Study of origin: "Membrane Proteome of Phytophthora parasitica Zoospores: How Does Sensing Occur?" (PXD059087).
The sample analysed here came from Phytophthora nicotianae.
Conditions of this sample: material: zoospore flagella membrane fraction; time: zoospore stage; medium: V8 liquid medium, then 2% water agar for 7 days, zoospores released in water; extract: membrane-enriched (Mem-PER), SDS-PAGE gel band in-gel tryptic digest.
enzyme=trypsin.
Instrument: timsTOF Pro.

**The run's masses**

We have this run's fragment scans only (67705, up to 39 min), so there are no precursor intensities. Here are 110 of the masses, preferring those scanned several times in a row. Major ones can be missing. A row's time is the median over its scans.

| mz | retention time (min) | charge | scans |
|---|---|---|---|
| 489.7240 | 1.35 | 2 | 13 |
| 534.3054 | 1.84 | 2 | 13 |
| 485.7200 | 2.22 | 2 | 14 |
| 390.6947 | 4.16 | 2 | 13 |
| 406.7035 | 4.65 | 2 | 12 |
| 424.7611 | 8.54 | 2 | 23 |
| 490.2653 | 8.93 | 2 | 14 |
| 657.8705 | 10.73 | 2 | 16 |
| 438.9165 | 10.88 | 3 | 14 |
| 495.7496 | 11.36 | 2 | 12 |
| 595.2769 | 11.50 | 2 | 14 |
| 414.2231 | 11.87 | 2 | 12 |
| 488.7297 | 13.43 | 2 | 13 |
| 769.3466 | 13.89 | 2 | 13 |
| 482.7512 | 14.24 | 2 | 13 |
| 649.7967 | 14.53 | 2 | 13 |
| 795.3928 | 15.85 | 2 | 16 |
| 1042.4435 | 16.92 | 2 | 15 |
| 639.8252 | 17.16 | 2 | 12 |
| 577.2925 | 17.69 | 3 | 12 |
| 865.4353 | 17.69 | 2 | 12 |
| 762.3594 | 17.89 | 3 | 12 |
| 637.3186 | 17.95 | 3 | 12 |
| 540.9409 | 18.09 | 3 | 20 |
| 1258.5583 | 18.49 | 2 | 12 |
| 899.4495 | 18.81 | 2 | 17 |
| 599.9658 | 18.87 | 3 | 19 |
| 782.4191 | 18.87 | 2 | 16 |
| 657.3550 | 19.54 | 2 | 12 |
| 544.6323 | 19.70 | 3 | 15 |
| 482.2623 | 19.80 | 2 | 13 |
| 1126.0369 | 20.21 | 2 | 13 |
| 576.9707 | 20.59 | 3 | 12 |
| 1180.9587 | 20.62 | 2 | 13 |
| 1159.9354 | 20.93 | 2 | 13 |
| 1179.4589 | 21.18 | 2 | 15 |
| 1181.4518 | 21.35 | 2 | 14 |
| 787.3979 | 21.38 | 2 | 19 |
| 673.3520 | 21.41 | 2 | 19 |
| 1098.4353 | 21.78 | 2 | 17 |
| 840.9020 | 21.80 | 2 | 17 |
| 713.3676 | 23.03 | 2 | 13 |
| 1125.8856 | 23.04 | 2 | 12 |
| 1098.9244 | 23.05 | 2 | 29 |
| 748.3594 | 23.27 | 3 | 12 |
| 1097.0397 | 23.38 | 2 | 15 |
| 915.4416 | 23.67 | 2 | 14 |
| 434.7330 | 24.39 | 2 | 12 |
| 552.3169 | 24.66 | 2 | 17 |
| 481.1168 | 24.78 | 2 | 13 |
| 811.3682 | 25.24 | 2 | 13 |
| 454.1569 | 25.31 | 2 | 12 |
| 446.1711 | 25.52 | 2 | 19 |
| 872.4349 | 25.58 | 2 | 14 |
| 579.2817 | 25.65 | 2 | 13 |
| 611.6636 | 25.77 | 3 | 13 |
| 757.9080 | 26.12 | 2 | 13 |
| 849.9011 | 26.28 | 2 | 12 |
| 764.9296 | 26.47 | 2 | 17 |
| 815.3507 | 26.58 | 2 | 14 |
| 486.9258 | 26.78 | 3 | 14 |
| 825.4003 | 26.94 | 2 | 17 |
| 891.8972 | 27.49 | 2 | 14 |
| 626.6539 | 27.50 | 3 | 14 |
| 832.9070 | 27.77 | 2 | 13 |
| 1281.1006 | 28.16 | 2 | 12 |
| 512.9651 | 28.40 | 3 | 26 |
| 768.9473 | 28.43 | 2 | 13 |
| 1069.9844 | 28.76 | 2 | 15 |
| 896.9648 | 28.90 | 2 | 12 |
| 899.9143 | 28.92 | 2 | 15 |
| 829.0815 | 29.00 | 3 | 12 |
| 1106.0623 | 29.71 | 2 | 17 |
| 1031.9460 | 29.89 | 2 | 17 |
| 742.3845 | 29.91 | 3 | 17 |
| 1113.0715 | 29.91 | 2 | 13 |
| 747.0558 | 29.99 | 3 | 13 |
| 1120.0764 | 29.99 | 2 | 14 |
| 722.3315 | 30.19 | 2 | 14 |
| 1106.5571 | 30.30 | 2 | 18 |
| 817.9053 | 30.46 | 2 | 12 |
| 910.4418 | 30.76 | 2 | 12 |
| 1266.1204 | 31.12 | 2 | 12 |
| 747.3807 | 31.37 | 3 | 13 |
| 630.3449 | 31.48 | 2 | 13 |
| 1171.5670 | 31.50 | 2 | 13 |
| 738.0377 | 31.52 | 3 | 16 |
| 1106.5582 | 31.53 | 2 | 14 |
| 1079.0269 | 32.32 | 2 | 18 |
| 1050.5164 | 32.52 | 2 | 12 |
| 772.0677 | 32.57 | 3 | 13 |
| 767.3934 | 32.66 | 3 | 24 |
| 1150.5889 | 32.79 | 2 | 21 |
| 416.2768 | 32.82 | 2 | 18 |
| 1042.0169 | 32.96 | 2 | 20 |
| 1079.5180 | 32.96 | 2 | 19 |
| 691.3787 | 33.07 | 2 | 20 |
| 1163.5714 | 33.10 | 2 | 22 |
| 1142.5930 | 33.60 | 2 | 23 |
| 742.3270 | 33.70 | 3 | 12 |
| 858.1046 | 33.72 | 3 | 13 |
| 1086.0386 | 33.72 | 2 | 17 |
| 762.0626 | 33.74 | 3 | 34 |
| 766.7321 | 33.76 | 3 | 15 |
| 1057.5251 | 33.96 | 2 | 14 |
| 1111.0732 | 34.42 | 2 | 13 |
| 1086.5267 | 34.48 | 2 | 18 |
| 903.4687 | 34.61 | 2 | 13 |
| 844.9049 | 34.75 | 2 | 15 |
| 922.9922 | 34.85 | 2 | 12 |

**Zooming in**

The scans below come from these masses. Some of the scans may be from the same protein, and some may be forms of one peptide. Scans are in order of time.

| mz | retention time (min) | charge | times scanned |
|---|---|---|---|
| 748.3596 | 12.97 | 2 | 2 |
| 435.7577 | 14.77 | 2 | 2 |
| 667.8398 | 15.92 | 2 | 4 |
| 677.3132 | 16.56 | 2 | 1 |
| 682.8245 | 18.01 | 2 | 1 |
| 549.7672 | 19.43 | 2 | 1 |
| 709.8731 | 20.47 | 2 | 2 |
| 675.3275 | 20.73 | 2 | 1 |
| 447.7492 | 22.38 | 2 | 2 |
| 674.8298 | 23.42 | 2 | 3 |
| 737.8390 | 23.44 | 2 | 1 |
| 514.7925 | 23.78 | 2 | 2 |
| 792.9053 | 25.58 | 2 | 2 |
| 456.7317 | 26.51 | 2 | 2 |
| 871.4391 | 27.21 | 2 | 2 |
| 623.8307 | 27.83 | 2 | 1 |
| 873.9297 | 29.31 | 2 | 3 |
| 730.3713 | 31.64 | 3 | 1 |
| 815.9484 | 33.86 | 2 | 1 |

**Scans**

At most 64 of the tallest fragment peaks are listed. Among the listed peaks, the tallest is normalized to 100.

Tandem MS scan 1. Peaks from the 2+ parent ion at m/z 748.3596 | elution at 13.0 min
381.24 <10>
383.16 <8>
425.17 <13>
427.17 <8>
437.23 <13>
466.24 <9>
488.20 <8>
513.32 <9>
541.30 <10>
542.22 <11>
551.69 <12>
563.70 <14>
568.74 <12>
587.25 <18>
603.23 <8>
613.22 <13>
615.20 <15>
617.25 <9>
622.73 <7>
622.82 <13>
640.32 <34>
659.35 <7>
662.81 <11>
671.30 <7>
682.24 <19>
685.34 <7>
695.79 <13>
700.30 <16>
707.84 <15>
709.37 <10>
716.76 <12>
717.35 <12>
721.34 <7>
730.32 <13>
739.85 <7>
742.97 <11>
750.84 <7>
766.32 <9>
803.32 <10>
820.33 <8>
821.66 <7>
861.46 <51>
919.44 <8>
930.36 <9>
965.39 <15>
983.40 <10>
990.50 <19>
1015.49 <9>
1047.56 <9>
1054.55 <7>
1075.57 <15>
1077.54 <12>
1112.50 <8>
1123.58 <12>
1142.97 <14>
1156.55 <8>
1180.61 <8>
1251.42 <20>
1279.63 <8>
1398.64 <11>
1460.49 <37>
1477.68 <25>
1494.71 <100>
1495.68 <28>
Candidate peptides:
1. ESTTSENAYQPIR (prob. 0.99)
Source protein: Leishmanolysin-like peptidase (L915_07219, W2H090)
Annotation: 488.20 b5-H2O; 513.32 y4; 617.25 b6-H2O; 640.32 y11++; 659.35 y5-NH3; 739.85 precursor-NH3++; 820.33 b8; 861.46 y7; 965.39 b9-H2O; 983.40 b9; 990.50 y8; 1077.54 y9; 1279.63 y11

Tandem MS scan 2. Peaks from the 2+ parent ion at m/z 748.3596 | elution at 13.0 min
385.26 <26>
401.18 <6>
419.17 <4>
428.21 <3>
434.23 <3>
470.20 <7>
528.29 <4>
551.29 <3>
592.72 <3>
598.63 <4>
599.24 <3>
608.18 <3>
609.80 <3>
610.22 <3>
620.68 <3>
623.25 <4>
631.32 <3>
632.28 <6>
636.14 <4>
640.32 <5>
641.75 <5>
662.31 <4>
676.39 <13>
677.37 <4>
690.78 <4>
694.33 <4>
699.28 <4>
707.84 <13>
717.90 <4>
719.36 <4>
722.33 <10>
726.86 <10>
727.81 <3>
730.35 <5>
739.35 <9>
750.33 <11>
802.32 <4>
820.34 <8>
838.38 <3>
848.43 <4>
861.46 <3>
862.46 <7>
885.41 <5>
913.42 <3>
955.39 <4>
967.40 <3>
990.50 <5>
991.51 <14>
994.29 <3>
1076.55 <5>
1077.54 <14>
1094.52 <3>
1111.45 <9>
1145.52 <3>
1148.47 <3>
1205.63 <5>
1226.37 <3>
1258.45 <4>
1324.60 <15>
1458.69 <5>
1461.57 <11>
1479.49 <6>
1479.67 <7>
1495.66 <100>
The same precursor as scan 1 and at about the same time. Shared peaks include that scan's b8, y7, y8, y9 and y11++.
Candidate peptides:
1. ESTTSENAYQPIR (prob. 0.99)
Source protein: Leishmanolysin-like peptidase (L915_07219, W2H090)
Annotation: 385.26 y3; 419.17 b4; 631.32 y11-H2O++; 640.32 y11++; 676.39 y5; 739.35 precursor-H2O++; 802.32 b8-H2O; 820.34 b8; 861.46 y7; 990.50 y8; 1077.54 y9; 1111.45 b10

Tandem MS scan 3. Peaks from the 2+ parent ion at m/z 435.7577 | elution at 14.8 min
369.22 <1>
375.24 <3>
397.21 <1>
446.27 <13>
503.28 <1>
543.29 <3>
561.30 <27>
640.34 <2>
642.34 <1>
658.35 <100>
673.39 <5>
Candidate peptides:
1. VIPDAISR (prob. 0.99)
Source protein: Leishmanolysin-like peptidase (L915_07219, W2H090)
Annotation: 375.24 y3; 446.27 y4; 543.29 y5-H2O; 561.30 y5; 640.34 y6-H2O; 658.35 y6

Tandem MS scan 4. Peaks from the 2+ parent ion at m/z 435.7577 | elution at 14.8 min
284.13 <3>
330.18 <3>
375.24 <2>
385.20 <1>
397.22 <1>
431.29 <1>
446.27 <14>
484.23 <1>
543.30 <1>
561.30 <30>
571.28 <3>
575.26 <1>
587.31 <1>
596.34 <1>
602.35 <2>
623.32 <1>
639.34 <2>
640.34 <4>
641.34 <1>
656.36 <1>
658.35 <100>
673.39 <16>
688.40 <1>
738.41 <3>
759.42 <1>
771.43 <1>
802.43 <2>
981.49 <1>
The same precursor as scan 3 and at about the same time. Recurring here: scan 3's y3, y4, y5 and y6.
Candidate peptides:
1. VIPDAISR (prob. 0.99)
Source protein: Leishmanolysin-like peptidase (L915_07219, W2H090)
Annotation: 375.24 y3; 446.27 y4; 561.30 y5; 640.34 y6-H2O; 658.35 y6; 771.43 y7

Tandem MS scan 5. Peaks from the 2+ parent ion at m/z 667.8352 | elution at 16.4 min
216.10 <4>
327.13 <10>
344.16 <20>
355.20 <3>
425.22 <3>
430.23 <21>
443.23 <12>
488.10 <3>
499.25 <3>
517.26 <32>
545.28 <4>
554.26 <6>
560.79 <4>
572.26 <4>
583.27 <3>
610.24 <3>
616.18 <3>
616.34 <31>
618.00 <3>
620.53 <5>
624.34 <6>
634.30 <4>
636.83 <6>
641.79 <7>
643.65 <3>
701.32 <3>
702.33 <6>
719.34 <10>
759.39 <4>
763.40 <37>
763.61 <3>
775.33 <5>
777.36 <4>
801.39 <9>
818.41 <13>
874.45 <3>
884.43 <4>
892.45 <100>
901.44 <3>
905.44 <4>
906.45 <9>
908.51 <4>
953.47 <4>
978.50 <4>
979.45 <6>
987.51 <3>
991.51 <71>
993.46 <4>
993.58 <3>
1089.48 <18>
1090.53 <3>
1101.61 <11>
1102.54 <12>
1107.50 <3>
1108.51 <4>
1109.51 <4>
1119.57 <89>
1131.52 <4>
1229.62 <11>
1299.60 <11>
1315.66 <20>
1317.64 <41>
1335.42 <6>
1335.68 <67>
Candidate peptides:
1. SQQVEFVSPGEK (prob. 0.99)
Source protein: Tetratricopeptide repeat protein 18 (AM587_10015952, A0A0W8DXD5)
Annotation: 216.10 b2; 327.13 b3-NH3; 344.16 b3; 425.22 b4-H2O; 430.23 y4; 443.23 b4; 499.25 y5-H2O; 517.26 y5; 554.26 b5-H2O; 616.34 y6; 701.32 b6-H2O; 719.34 b6; 763.40 y7; 801.39 b7-NH3; 818.41 b7; 874.45 y8-H2O; 892.45 y8; 905.44 b8; 991.51 y9; 1102.54 y10-NH3; 1119.57 y10; 1229.62 y11-H2O

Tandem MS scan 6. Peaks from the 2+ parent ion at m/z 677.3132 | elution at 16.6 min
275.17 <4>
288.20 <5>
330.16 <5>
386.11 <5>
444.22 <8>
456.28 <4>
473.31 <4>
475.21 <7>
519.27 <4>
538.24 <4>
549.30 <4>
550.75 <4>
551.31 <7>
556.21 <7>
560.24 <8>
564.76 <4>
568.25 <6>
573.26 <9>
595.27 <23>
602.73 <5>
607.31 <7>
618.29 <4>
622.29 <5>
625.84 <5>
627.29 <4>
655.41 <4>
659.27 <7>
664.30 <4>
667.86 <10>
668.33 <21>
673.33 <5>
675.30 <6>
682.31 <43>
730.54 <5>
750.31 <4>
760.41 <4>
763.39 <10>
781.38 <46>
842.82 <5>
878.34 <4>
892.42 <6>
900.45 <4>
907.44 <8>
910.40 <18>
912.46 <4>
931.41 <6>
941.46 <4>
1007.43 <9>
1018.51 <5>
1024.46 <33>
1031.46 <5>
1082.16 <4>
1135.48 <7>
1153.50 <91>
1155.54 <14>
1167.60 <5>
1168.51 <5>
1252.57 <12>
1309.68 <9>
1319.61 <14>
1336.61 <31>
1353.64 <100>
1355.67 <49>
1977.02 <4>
Candidate peptides:
1. TVENEVSGDFEK (prob. 0.99)
Source protein: Tetratricopeptide repeat protein 18 (AM587_10015952, A0A0W8DXD5)
Annotation: 330.16 b3; 568.25 y10-H2O++; 573.26 b5; 595.27 y5; 618.29 y11-NH3++; 664.30 y6-H2O; 682.31 y6; 781.38 y7; 892.42 y8-H2O; 910.40 y8; 931.41 b9; 1007.43 y9-NH3; 1024.46 y9; 1135.48 y10-H2O; 1153.50 y10; 1252.57 y11

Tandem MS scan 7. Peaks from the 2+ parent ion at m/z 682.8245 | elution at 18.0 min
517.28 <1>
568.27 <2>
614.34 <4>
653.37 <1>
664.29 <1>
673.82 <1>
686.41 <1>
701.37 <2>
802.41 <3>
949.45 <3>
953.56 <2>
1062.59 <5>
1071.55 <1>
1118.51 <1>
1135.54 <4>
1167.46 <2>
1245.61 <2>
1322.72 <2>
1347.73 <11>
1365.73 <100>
Candidate peptides:
1. TQWM(+15.99)TSPPIC(+57.02)K (prob. 0.99)
Source protein: Leishmanolysin-like peptidase (L915_07219, W2H090)
Annotation: 517.28 y4; 568.27 y9++; 614.34 y5; 664.29 b5; 673.82 precursor-H2O++; 701.37 y6; 802.41 y7; 949.45 y8; 1118.51 y9-NH3; 1135.54 y9

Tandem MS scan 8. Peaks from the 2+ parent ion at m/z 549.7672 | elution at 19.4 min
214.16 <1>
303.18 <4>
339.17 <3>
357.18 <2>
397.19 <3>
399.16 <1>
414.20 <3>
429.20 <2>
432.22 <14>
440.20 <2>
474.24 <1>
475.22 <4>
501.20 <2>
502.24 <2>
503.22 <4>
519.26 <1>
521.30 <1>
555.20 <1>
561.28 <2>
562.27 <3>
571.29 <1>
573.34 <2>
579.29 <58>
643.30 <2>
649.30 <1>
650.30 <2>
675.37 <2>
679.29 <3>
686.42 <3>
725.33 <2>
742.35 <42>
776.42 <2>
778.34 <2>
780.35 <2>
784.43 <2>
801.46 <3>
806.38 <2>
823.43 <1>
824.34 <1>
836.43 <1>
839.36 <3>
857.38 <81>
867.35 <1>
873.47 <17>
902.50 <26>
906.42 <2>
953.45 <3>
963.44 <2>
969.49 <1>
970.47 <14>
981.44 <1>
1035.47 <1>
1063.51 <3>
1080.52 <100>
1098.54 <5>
Candidate peptides:
1. QLDYFEQR (prob. 0.99)
Source protein: ER membrane protein complex subunit 7 beta-sandwich domain-containing protein (L915_15667, W2IBQ6)
Annotation: 214.16 a2; 303.18 y2; 357.18 b3; 429.20 y6++; 432.22 y3; 502.24 b4-H2O; 503.22 b4-NH3; 561.28 y4-H2O; 562.27 y4-NH3; 579.29 y4; 649.30 b5-H2O; 725.33 y5-NH3; 742.35 y5; 778.34 b6-H2O; 857.38 y6; 953.45 y7-NH3; 970.47 y7

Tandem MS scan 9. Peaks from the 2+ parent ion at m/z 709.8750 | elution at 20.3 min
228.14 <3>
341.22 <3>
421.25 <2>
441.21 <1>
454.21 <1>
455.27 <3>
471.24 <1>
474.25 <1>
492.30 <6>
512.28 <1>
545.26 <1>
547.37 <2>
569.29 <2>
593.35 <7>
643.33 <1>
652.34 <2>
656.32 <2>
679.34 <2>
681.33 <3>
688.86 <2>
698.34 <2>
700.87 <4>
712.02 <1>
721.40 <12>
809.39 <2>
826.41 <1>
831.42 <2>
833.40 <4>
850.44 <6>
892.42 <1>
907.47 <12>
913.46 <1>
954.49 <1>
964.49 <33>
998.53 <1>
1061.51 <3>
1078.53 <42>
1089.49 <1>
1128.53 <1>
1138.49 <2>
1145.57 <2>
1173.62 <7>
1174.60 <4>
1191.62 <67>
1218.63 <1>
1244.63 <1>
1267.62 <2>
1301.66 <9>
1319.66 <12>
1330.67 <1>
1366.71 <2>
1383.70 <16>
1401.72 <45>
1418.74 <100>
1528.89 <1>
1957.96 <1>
Candidate peptides:
1. VQLNGGEQTAFVR (prob. 0.99)
Source protein: ER membrane protein complex subunit 7 beta-sandwich domain-containing protein (L915_15667, W2IBQ6)
Annotation: 341.22 b3; 421.25 y3; 455.27 b4; 492.30 y4; 512.28 b5; 593.35 y5; 681.33 b7-NH3; 698.34 b7; 700.87 precursor-H2O++; 721.40 y6; 809.39 b8-NH3; 826.41 b8; 833.40 y7-NH3; 850.44 y7; 907.47 y8; 964.49 y9; 1061.51 y10-NH3; 1078.53 y10; 1128.53 b11-NH3; 1145.57 b11; 1173.62 y11-H2O; 1174.60 y11-NH3; 1191.62 y11; 1244.63 b12; 1301.66 y12-H2O; 1319.66 y12; 1418.74 precursor

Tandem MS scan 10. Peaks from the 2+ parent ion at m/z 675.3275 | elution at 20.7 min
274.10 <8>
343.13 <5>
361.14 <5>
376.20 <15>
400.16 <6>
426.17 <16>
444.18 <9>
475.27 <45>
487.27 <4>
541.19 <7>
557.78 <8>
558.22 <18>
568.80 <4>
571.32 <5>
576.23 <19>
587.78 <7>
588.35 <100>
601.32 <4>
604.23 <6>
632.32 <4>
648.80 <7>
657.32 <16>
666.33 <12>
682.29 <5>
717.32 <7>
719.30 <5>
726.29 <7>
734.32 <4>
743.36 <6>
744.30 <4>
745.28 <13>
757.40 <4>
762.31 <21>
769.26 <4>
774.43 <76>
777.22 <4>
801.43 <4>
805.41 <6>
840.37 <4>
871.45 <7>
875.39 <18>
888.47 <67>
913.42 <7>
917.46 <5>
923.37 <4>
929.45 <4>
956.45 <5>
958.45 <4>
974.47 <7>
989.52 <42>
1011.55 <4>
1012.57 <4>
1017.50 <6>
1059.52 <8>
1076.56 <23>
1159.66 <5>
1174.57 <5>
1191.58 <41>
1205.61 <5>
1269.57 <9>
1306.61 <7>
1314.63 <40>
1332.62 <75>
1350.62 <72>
Candidate peptides:
1. SADSTNWIVNSR (prob. 0.99)
Source protein: Leishmanolysin-like peptidase (L915_07219, W2H090)
Annotation: 274.10 b3; 343.13 b4-H2O; 361.14 b4; 376.20 y3; 444.18 b5-H2O; 475.27 y4; 558.22 b6-H2O; 571.32 y5-NH3; 576.23 b6; 587.78 y10-NH3++; 588.35 y5; 666.33 precursor-H2O++; 734.32 a7; 744.30 b7-H2O; 745.28 b7-NH3; 757.40 y6-NH3; 762.31 b7; 774.43 y6; 871.45 y7-NH3; 875.39 b8; 888.47 y7; 956.45 b9-H2O; 974.47 b9; 989.52 y8; 1059.52 y9-NH3; 1076.56 y9; 1174.57 y10-NH3; 1191.58 y10

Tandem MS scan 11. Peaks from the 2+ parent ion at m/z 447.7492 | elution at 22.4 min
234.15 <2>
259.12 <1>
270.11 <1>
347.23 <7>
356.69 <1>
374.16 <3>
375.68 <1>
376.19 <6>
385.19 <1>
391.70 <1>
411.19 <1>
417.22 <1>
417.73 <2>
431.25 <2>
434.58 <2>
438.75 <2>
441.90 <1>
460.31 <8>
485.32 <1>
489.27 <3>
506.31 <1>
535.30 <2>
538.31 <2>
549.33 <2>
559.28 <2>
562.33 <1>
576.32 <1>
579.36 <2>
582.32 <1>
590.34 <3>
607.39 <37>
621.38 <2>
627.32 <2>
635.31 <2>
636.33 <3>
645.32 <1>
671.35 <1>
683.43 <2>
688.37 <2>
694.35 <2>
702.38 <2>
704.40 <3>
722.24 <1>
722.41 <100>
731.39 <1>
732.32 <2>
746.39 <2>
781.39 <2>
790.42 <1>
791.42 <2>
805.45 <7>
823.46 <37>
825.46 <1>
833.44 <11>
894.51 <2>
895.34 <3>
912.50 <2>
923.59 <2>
Candidate peptides:
1. ATDFLLSK (prob. 0.99)
Source protein: Tetratricopeptide repeat protein 18 (AM587_10015952, A0A0W8DXD5)
Annotation: 234.15 y2; 270.11 b3-H2O; 347.23 y3; 438.75 precursor-H2O++; 460.31 y4; 489.27 internal-DFLL; 607.39 y5; 704.40 y6-H2O; 722.41 y6; 805.45 y7-H2O; 823.46 y7

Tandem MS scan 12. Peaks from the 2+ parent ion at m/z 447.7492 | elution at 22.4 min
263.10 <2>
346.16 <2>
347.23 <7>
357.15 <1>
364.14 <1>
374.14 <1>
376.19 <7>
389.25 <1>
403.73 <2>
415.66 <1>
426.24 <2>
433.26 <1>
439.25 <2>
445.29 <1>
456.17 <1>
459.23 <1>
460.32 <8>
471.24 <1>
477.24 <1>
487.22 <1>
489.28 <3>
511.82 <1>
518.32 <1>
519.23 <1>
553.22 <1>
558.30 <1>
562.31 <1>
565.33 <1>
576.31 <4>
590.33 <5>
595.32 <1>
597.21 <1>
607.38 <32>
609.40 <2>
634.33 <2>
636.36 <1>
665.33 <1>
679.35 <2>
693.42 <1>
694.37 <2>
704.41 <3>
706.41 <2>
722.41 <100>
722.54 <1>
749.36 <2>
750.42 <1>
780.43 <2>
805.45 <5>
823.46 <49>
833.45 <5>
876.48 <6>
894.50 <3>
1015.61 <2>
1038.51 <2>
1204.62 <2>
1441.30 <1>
The same precursor as scan 11 and at about the same time. The peaks in common include that scan's y3, y4, y5, y6 and y7.
Candidate peptides:
1. ATDFLLSK (prob. 0.99)
Source protein: Tetratricopeptide repeat protein 18 (AM587_10015952, A0A0W8DXD5)
Annotation: 263.10 internal-DF; 347.23 y3; 376.19 internal-DFL; 460.32 y4; 477.24 internal-TDFL; 607.38 y5; 704.41 y6-H2O; 722.41 y6; 805.45 y7-H2O; 823.46 y7; 894.50 precursor

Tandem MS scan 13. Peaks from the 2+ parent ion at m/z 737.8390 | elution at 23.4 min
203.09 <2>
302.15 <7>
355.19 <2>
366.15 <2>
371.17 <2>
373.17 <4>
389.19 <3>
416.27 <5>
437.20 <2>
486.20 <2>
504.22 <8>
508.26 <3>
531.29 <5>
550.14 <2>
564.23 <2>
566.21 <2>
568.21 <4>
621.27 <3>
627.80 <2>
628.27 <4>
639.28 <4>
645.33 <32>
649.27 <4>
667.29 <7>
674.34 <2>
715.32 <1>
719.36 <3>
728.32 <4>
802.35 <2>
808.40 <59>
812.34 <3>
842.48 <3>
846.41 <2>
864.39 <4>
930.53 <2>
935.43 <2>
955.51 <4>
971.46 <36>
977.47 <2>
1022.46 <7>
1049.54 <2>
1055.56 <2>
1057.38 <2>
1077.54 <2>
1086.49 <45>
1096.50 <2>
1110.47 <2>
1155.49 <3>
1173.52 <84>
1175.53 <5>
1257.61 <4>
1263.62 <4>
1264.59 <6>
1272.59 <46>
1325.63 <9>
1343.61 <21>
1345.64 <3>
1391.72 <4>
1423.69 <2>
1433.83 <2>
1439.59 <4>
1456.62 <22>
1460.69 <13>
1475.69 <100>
Candidate peptides:
1. MAVSDYYNDQIR (prob. 0.99)
Source protein: Ubiquinone biosynthesis protein COQ7 (L916_16303, W2IBL9)
Annotation: 203.09 b2; 302.15 b3; 371.17 b4-H2O; 373.17 internal-AVSD; 389.19 b4; 486.20 b5-H2O; 504.22 b5; 531.29 y4; 628.27 y10-NH3++; 639.28 a6; 645.33 y5; 649.27 b6-H2O; 667.29 b6; 808.40 y6; 812.34 b7-H2O; 971.46 y7; 1086.49 y8; 1155.49 y9-H2O; 1173.52 y9; 1272.59 y10; 1325.63 y11-H2O; 1343.61 y11

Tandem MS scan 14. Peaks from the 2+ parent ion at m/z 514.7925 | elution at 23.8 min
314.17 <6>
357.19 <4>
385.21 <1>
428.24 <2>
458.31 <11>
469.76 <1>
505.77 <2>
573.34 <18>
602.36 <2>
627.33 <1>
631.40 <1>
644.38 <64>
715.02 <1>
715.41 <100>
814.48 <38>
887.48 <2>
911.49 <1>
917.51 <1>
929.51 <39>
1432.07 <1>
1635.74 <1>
Candidate peptides:
1. VDVAADGLIR (prob. 0.99)
Source protein: ER membrane protein complex subunit 7 beta-sandwich domain-containing protein (L915_15667, W2IBQ6)
Annotation: 314.17 b3; 385.21 b4; 458.31 y4; 573.34 y5; 644.38 y6; 715.41 y7; 814.48 y8; 911.49 y9-H2O; 929.51 y9

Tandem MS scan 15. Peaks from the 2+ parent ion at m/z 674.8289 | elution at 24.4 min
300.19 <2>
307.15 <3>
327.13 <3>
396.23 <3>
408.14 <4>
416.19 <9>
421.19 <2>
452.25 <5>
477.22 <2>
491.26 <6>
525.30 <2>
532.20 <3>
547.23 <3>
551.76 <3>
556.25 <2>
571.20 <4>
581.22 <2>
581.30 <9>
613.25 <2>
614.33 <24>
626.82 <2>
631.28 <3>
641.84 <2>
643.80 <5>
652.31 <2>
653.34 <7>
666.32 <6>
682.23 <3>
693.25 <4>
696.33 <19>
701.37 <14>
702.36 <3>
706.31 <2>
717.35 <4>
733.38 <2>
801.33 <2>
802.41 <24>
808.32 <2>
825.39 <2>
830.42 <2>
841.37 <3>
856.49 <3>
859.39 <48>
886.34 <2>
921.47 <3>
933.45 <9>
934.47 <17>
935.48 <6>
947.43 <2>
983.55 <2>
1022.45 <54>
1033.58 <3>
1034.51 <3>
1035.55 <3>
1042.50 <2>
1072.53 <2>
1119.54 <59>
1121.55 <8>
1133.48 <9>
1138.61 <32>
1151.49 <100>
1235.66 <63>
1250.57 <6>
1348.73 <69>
Compared with scan 7, the neutral mass is about 15.99 Da lighter. The peaks in common include that scan's y5, y6 and y7. Shifted by that mass: that scan's y8 to 933.45, y9 to 1119.54.
Candidate peptides:
1. TQWMTSPPIC(+57.02)K (prob. 0.99)
Source protein: Leishmanolysin-like peptidase (L915_07219, W2H090)
Annotation: 307.15 y2; 416.19 b3; 547.23 b4; 551.76 y9-NH3++; 614.33 y5; 666.32 precursor-NH3++; 701.37 y6; 802.41 y7; 933.45 y8; 1042.50 b9; 1119.54 y9
Likely interfering peptide: VVEYYDEFASK [z=2] - 452.25 y4; 859.39 y7; 1022.45 y8; 1151.49 y9

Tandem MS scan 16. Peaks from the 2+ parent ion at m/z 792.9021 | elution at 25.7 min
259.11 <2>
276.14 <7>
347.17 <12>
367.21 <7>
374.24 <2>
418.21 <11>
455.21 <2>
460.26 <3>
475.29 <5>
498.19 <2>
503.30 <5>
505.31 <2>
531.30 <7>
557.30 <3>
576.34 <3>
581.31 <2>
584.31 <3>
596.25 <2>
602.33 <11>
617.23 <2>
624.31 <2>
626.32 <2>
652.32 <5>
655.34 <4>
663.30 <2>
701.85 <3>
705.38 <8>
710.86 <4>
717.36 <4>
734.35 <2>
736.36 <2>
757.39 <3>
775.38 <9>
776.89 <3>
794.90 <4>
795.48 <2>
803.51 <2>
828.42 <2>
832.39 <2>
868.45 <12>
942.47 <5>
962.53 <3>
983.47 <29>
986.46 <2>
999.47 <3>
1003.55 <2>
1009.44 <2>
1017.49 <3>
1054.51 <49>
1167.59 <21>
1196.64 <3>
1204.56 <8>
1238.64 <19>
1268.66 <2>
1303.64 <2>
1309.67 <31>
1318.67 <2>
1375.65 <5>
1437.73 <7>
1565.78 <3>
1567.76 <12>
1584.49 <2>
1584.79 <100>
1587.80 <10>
Candidate peptides:
1. FQAALADYETTVQK (prob. 0.99)
Source protein: Tetratricopeptide repeat protein 18 (AM587_10015952, A0A0W8DXD5)
Annotation: 259.11 b2-NH3; 276.14 b2; 347.17 b3; 374.24 y3; 418.21 b4; 475.29 y4; 503.30 a5; 531.30 b5; 576.34 y5; 584.31 y10++; 602.33 b6; 655.34 y12++; 705.38 y6; 710.86 y13-NH3++; 717.36 b7; 868.45 y7; 983.47 y8; 1054.51 y9; 1167.59 y10; 1238.64 y11; 1309.67 y12; 1437.73 y13

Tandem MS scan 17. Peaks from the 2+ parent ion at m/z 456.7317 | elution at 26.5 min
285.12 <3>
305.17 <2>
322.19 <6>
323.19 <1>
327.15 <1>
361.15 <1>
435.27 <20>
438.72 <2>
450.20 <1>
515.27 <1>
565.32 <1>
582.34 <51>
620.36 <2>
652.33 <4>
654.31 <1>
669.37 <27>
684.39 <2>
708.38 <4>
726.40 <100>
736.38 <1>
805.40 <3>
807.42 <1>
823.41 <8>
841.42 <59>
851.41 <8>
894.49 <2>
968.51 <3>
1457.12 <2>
Candidate peptides:
1. ADGSFLFR (prob. 0.99)
Source protein: ER membrane protein complex subunit 7 beta-sandwich domain-containing protein (L915_15667, W2IBQ6)
Annotation: 305.17 y2-NH3; 322.19 y2; 435.27 y3; 565.32 y4-NH3; 582.34 y4; 669.37 y5; 708.38 y6-H2O; 726.40 y6; 823.41 y7-H2O; 841.42 y7

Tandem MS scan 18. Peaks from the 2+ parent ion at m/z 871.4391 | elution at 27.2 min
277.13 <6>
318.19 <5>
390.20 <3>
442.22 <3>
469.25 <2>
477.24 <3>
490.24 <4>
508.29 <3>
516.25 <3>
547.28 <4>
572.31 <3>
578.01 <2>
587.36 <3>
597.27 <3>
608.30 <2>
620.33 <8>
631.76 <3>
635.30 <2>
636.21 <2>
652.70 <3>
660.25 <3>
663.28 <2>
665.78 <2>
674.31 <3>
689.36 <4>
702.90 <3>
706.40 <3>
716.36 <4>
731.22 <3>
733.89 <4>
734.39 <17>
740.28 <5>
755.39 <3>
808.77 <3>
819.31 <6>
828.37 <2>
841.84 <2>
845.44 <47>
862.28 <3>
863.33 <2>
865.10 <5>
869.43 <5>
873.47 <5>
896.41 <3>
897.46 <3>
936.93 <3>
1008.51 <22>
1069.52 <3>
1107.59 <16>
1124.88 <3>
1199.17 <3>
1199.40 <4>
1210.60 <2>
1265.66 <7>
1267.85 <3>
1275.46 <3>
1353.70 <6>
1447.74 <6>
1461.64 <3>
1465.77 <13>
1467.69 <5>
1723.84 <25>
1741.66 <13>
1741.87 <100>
Candidate peptides:
1. FEISGTVYPQGSVTEK (prob. 0.90)
Source protein: ER membrane protein complex subunit 7 beta-sandwich domain-containing protein (L915_15667, W2IBQ6)
Annotation: 390.20 b3; 469.25 internal-PQGSV; 477.24 b4; 516.25 b5-H2O; 620.33 y6; 635.30 b6; 716.36 b7-H2O; 734.39 b7; 845.44 y8; 1008.51 y9; 1107.59 y10; 1265.66 y12; 1447.74 y14-H2O; 1465.77 y14

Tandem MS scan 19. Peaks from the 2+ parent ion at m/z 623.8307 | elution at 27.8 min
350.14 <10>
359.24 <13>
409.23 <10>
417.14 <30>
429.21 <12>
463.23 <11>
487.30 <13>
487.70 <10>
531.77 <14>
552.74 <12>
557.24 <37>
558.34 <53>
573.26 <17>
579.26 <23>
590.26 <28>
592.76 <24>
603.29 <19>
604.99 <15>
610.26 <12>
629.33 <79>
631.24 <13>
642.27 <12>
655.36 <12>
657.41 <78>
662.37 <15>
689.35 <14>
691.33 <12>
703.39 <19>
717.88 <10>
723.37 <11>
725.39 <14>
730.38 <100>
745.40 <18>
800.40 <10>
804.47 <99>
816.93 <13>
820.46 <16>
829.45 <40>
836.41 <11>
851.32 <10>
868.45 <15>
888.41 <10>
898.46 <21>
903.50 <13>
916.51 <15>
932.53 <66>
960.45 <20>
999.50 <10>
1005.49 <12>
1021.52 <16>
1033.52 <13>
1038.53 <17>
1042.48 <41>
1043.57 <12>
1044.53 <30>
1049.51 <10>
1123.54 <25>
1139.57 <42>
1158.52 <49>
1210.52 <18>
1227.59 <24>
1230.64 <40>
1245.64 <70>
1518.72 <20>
Candidate peptides:
1. DAQQFVAQAIR (prob. 0.99)
Source protein: Tetratricopeptide repeat protein 18 (AM587_10015952, A0A0W8DXD5)
Annotation: 359.24 y3; 487.30 y4; 558.34 y5; 590.26 b5; 657.41 y6; 804.47 y7; 932.53 y8; 1043.57 y9-NH3
Likely interfering peptide: DDWVTPIDER [z=2] - 417.14 b3; 629.33 y5; 730.38 y6; 829.45 y7

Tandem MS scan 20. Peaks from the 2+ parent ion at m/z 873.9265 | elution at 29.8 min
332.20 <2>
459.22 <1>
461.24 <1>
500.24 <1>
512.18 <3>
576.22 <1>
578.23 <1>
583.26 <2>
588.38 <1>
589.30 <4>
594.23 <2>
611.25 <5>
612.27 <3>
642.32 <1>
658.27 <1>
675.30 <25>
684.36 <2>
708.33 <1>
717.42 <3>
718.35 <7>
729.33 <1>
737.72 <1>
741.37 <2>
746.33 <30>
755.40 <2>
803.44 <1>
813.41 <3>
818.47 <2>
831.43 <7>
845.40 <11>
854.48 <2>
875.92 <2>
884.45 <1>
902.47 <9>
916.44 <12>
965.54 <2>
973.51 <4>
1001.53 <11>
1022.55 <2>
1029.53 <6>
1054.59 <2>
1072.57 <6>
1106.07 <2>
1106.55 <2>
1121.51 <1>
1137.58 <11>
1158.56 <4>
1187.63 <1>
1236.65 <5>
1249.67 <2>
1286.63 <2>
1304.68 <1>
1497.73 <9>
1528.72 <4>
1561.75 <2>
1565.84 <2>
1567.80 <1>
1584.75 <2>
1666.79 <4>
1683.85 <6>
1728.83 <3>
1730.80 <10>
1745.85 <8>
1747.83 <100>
Candidate peptides:
1. AFLEQELAVAPSNDDK (prob. 0.90)
Source protein: Tetratricopeptide repeat protein 18 (AM587_10015952, A0A0W8DXD5)
Annotation: 332.20 b3; 461.24 b4; 589.30 b5; 658.27 y6-NH3; 675.30 y6; 708.33 y13++; 718.35 b6; 746.33 y7; 803.44 a7; 813.41 b7-H2O; 831.43 b7; 845.40 y8; 884.45 b8-H2O; 902.47 b8; 916.44 y9; 1001.53 b9; 1029.53 y10; 1072.57 b10; 1158.56 y11; 1286.63 y12
Likely interfering peptide: YSNM(+15.99)VNGFTELNLTK [z=2] - 512.18 b4; 588.38 y5; 611.25 b5; 717.42 y6; 818.47 y7; 965.54 y8; 1022.55 y9

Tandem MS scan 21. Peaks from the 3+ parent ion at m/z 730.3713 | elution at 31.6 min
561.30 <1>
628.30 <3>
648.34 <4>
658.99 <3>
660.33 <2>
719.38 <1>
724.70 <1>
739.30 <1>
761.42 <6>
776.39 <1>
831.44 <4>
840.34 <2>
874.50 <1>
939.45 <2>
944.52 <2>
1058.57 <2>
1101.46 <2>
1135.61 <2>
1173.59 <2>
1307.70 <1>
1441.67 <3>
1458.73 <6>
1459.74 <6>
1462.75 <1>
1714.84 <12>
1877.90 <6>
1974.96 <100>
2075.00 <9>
Candidate peptides:
1. ITPYYDEATFNILSEEKR (prob. 0.99)
Source protein: Leishmanolysin-like peptidase (L915_07219, W2H090)
Annotation: 561.30 y4; 648.34 y5; 658.99 y16+++; 724.70 precursor-NH3+++; 739.30 internal-PYYDEA; 761.42 y6; 776.39 y13++; 874.50 y7; 939.45 y15++; 1135.61 y9; 1307.70 y11; 1714.84 y14; 1877.90 y15; 1974.96 y16

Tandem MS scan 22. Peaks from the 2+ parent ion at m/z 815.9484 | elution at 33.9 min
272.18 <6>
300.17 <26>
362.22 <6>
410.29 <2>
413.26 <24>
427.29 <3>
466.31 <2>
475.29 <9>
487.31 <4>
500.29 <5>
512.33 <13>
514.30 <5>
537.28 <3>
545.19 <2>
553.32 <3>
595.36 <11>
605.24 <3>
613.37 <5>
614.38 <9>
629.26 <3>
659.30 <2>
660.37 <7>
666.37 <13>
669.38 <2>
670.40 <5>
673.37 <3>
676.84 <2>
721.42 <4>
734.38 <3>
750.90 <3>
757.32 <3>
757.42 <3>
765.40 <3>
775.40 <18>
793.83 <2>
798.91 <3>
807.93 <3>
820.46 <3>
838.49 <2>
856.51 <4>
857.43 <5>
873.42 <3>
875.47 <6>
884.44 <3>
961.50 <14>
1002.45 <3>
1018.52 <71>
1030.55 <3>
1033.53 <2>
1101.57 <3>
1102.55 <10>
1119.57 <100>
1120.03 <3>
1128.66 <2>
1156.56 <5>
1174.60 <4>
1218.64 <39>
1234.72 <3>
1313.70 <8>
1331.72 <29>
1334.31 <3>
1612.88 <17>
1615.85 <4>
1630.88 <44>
Candidate peptides:
1. LWLVTGSVDNALNTK (prob. 0.99)
Source protein: Uncharacterized protein (L917_19704, W2K3H2)
Annotation: 272.18 a2; 300.17 b2; 413.26 b3; 475.29 y4; 500.29 internal-WLVT; 512.33 b4; 595.36 b5-H2O; 613.37 b5; 660.37 y6; 666.37 y13++; 670.40 b6; 750.90 y14-NH3++; 775.40 y7; 838.49 b8-H2O; 961.50 y9; 1018.52 y10; 1102.55 y11-NH3; 1119.57 y11; 1218.64 y12; 1331.72 y13; 1630.88 precursor

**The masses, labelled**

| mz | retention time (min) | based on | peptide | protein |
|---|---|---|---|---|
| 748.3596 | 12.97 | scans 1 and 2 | ESTTSENAYQPIR | Leishmanolysin-like peptidase (W2H090) |
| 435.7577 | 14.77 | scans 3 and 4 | VIPDAISR | Leishmanolysin-like peptidase (W2H090) |
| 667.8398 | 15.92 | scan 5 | SQQVEFVSPGEK | Tetratricopeptide repeat protein 18 (A0A0W8DXD5) |
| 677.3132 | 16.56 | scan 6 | TVENEVSGDFEK | Tetratricopeptide repeat protein 18 (A0A0W8DXD5) |
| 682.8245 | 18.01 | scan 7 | TQWM(+15.99)TSPPIC(+57.02)K | Leishmanolysin-like peptidase (W2H090) |
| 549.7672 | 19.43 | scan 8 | QLDYFEQR | ER membrane protein complex subunit 7 beta-sandwich domain-containing protein (W2IBQ6) |
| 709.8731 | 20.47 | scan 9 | VQLNGGEQTAFVR | ER membrane protein complex subunit 7 beta-sandwich domain-containing protein (W2IBQ6) |
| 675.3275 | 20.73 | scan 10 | SADSTNWIVNSR | Leishmanolysin-like peptidase (W2H090) |
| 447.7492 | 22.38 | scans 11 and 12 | ATDFLLSK | Tetratricopeptide repeat protein 18 (A0A0W8DXD5) |
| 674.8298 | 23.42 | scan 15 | TQWMTSPPIC(+57.02)K | Leishmanolysin-like peptidase (W2H090) |
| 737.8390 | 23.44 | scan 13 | MAVSDYYNDQIR | Ubiquinone biosynthesis protein COQ7 (W2IBL9) |
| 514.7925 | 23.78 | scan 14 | VDVAADGLIR | ER membrane protein complex subunit 7 beta-sandwich domain-containing protein (W2IBQ6) |
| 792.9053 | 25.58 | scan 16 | FQAALADYETTVQK | Tetratricopeptide repeat protein 18 (A0A0W8DXD5) |
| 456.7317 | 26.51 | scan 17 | ADGSFLFR | ER membrane protein complex subunit 7 beta-sandwich domain-containing protein (W2IBQ6) |
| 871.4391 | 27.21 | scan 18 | FEISGTVYPQGSVTEK | ER membrane protein complex subunit 7 beta-sandwich domain-containing protein (W2IBQ6) |
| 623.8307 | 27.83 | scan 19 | DAQQFVAQAIR | Tetratricopeptide repeat protein 18 (A0A0W8DXD5) |
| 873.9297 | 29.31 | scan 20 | AFLEQELAVAPSNDDK | Tetratricopeptide repeat protein 18 (A0A0W8DXD5) |
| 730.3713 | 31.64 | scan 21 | ITPYYDEATFNILSEEKR | Leishmanolysin-like peptidase (W2H090) |
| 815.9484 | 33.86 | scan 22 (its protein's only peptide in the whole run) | LWLVTGSVDNALNTK | Uncharacterized protein (W2K3H2) (rests on one peptide) |

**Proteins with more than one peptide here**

- Scans 1, 2, 3, 4, 7, 10, 15 and 21: 5 peptides of Leishmanolysin-like peptidase (L915_07219, W2H090). These scans cover residues 62-92, 98-105, 127-137 and 520-531 of its 648 residues.
- Scans 5, 6, 11, 12, 16, 19 and 20: 6 peptides of Tetratricopeptide repeat protein 18 (AM587_10015952, A0A0W8DXD5). These scans cover residues 112-119, 134-145, 377-392, 395-408, 633-644 and 1028-1038 of its 1147 residues.
- Scans 8, 9, 14, 17 and 18: 5 peptides of ER membrane protein complex subunit 7 beta-sandwich domain-containing protein (L915_15667, W2IBQ6). These scans cover residues 22-37, 43-63, 86-95 and 120-127 of its 199 residues.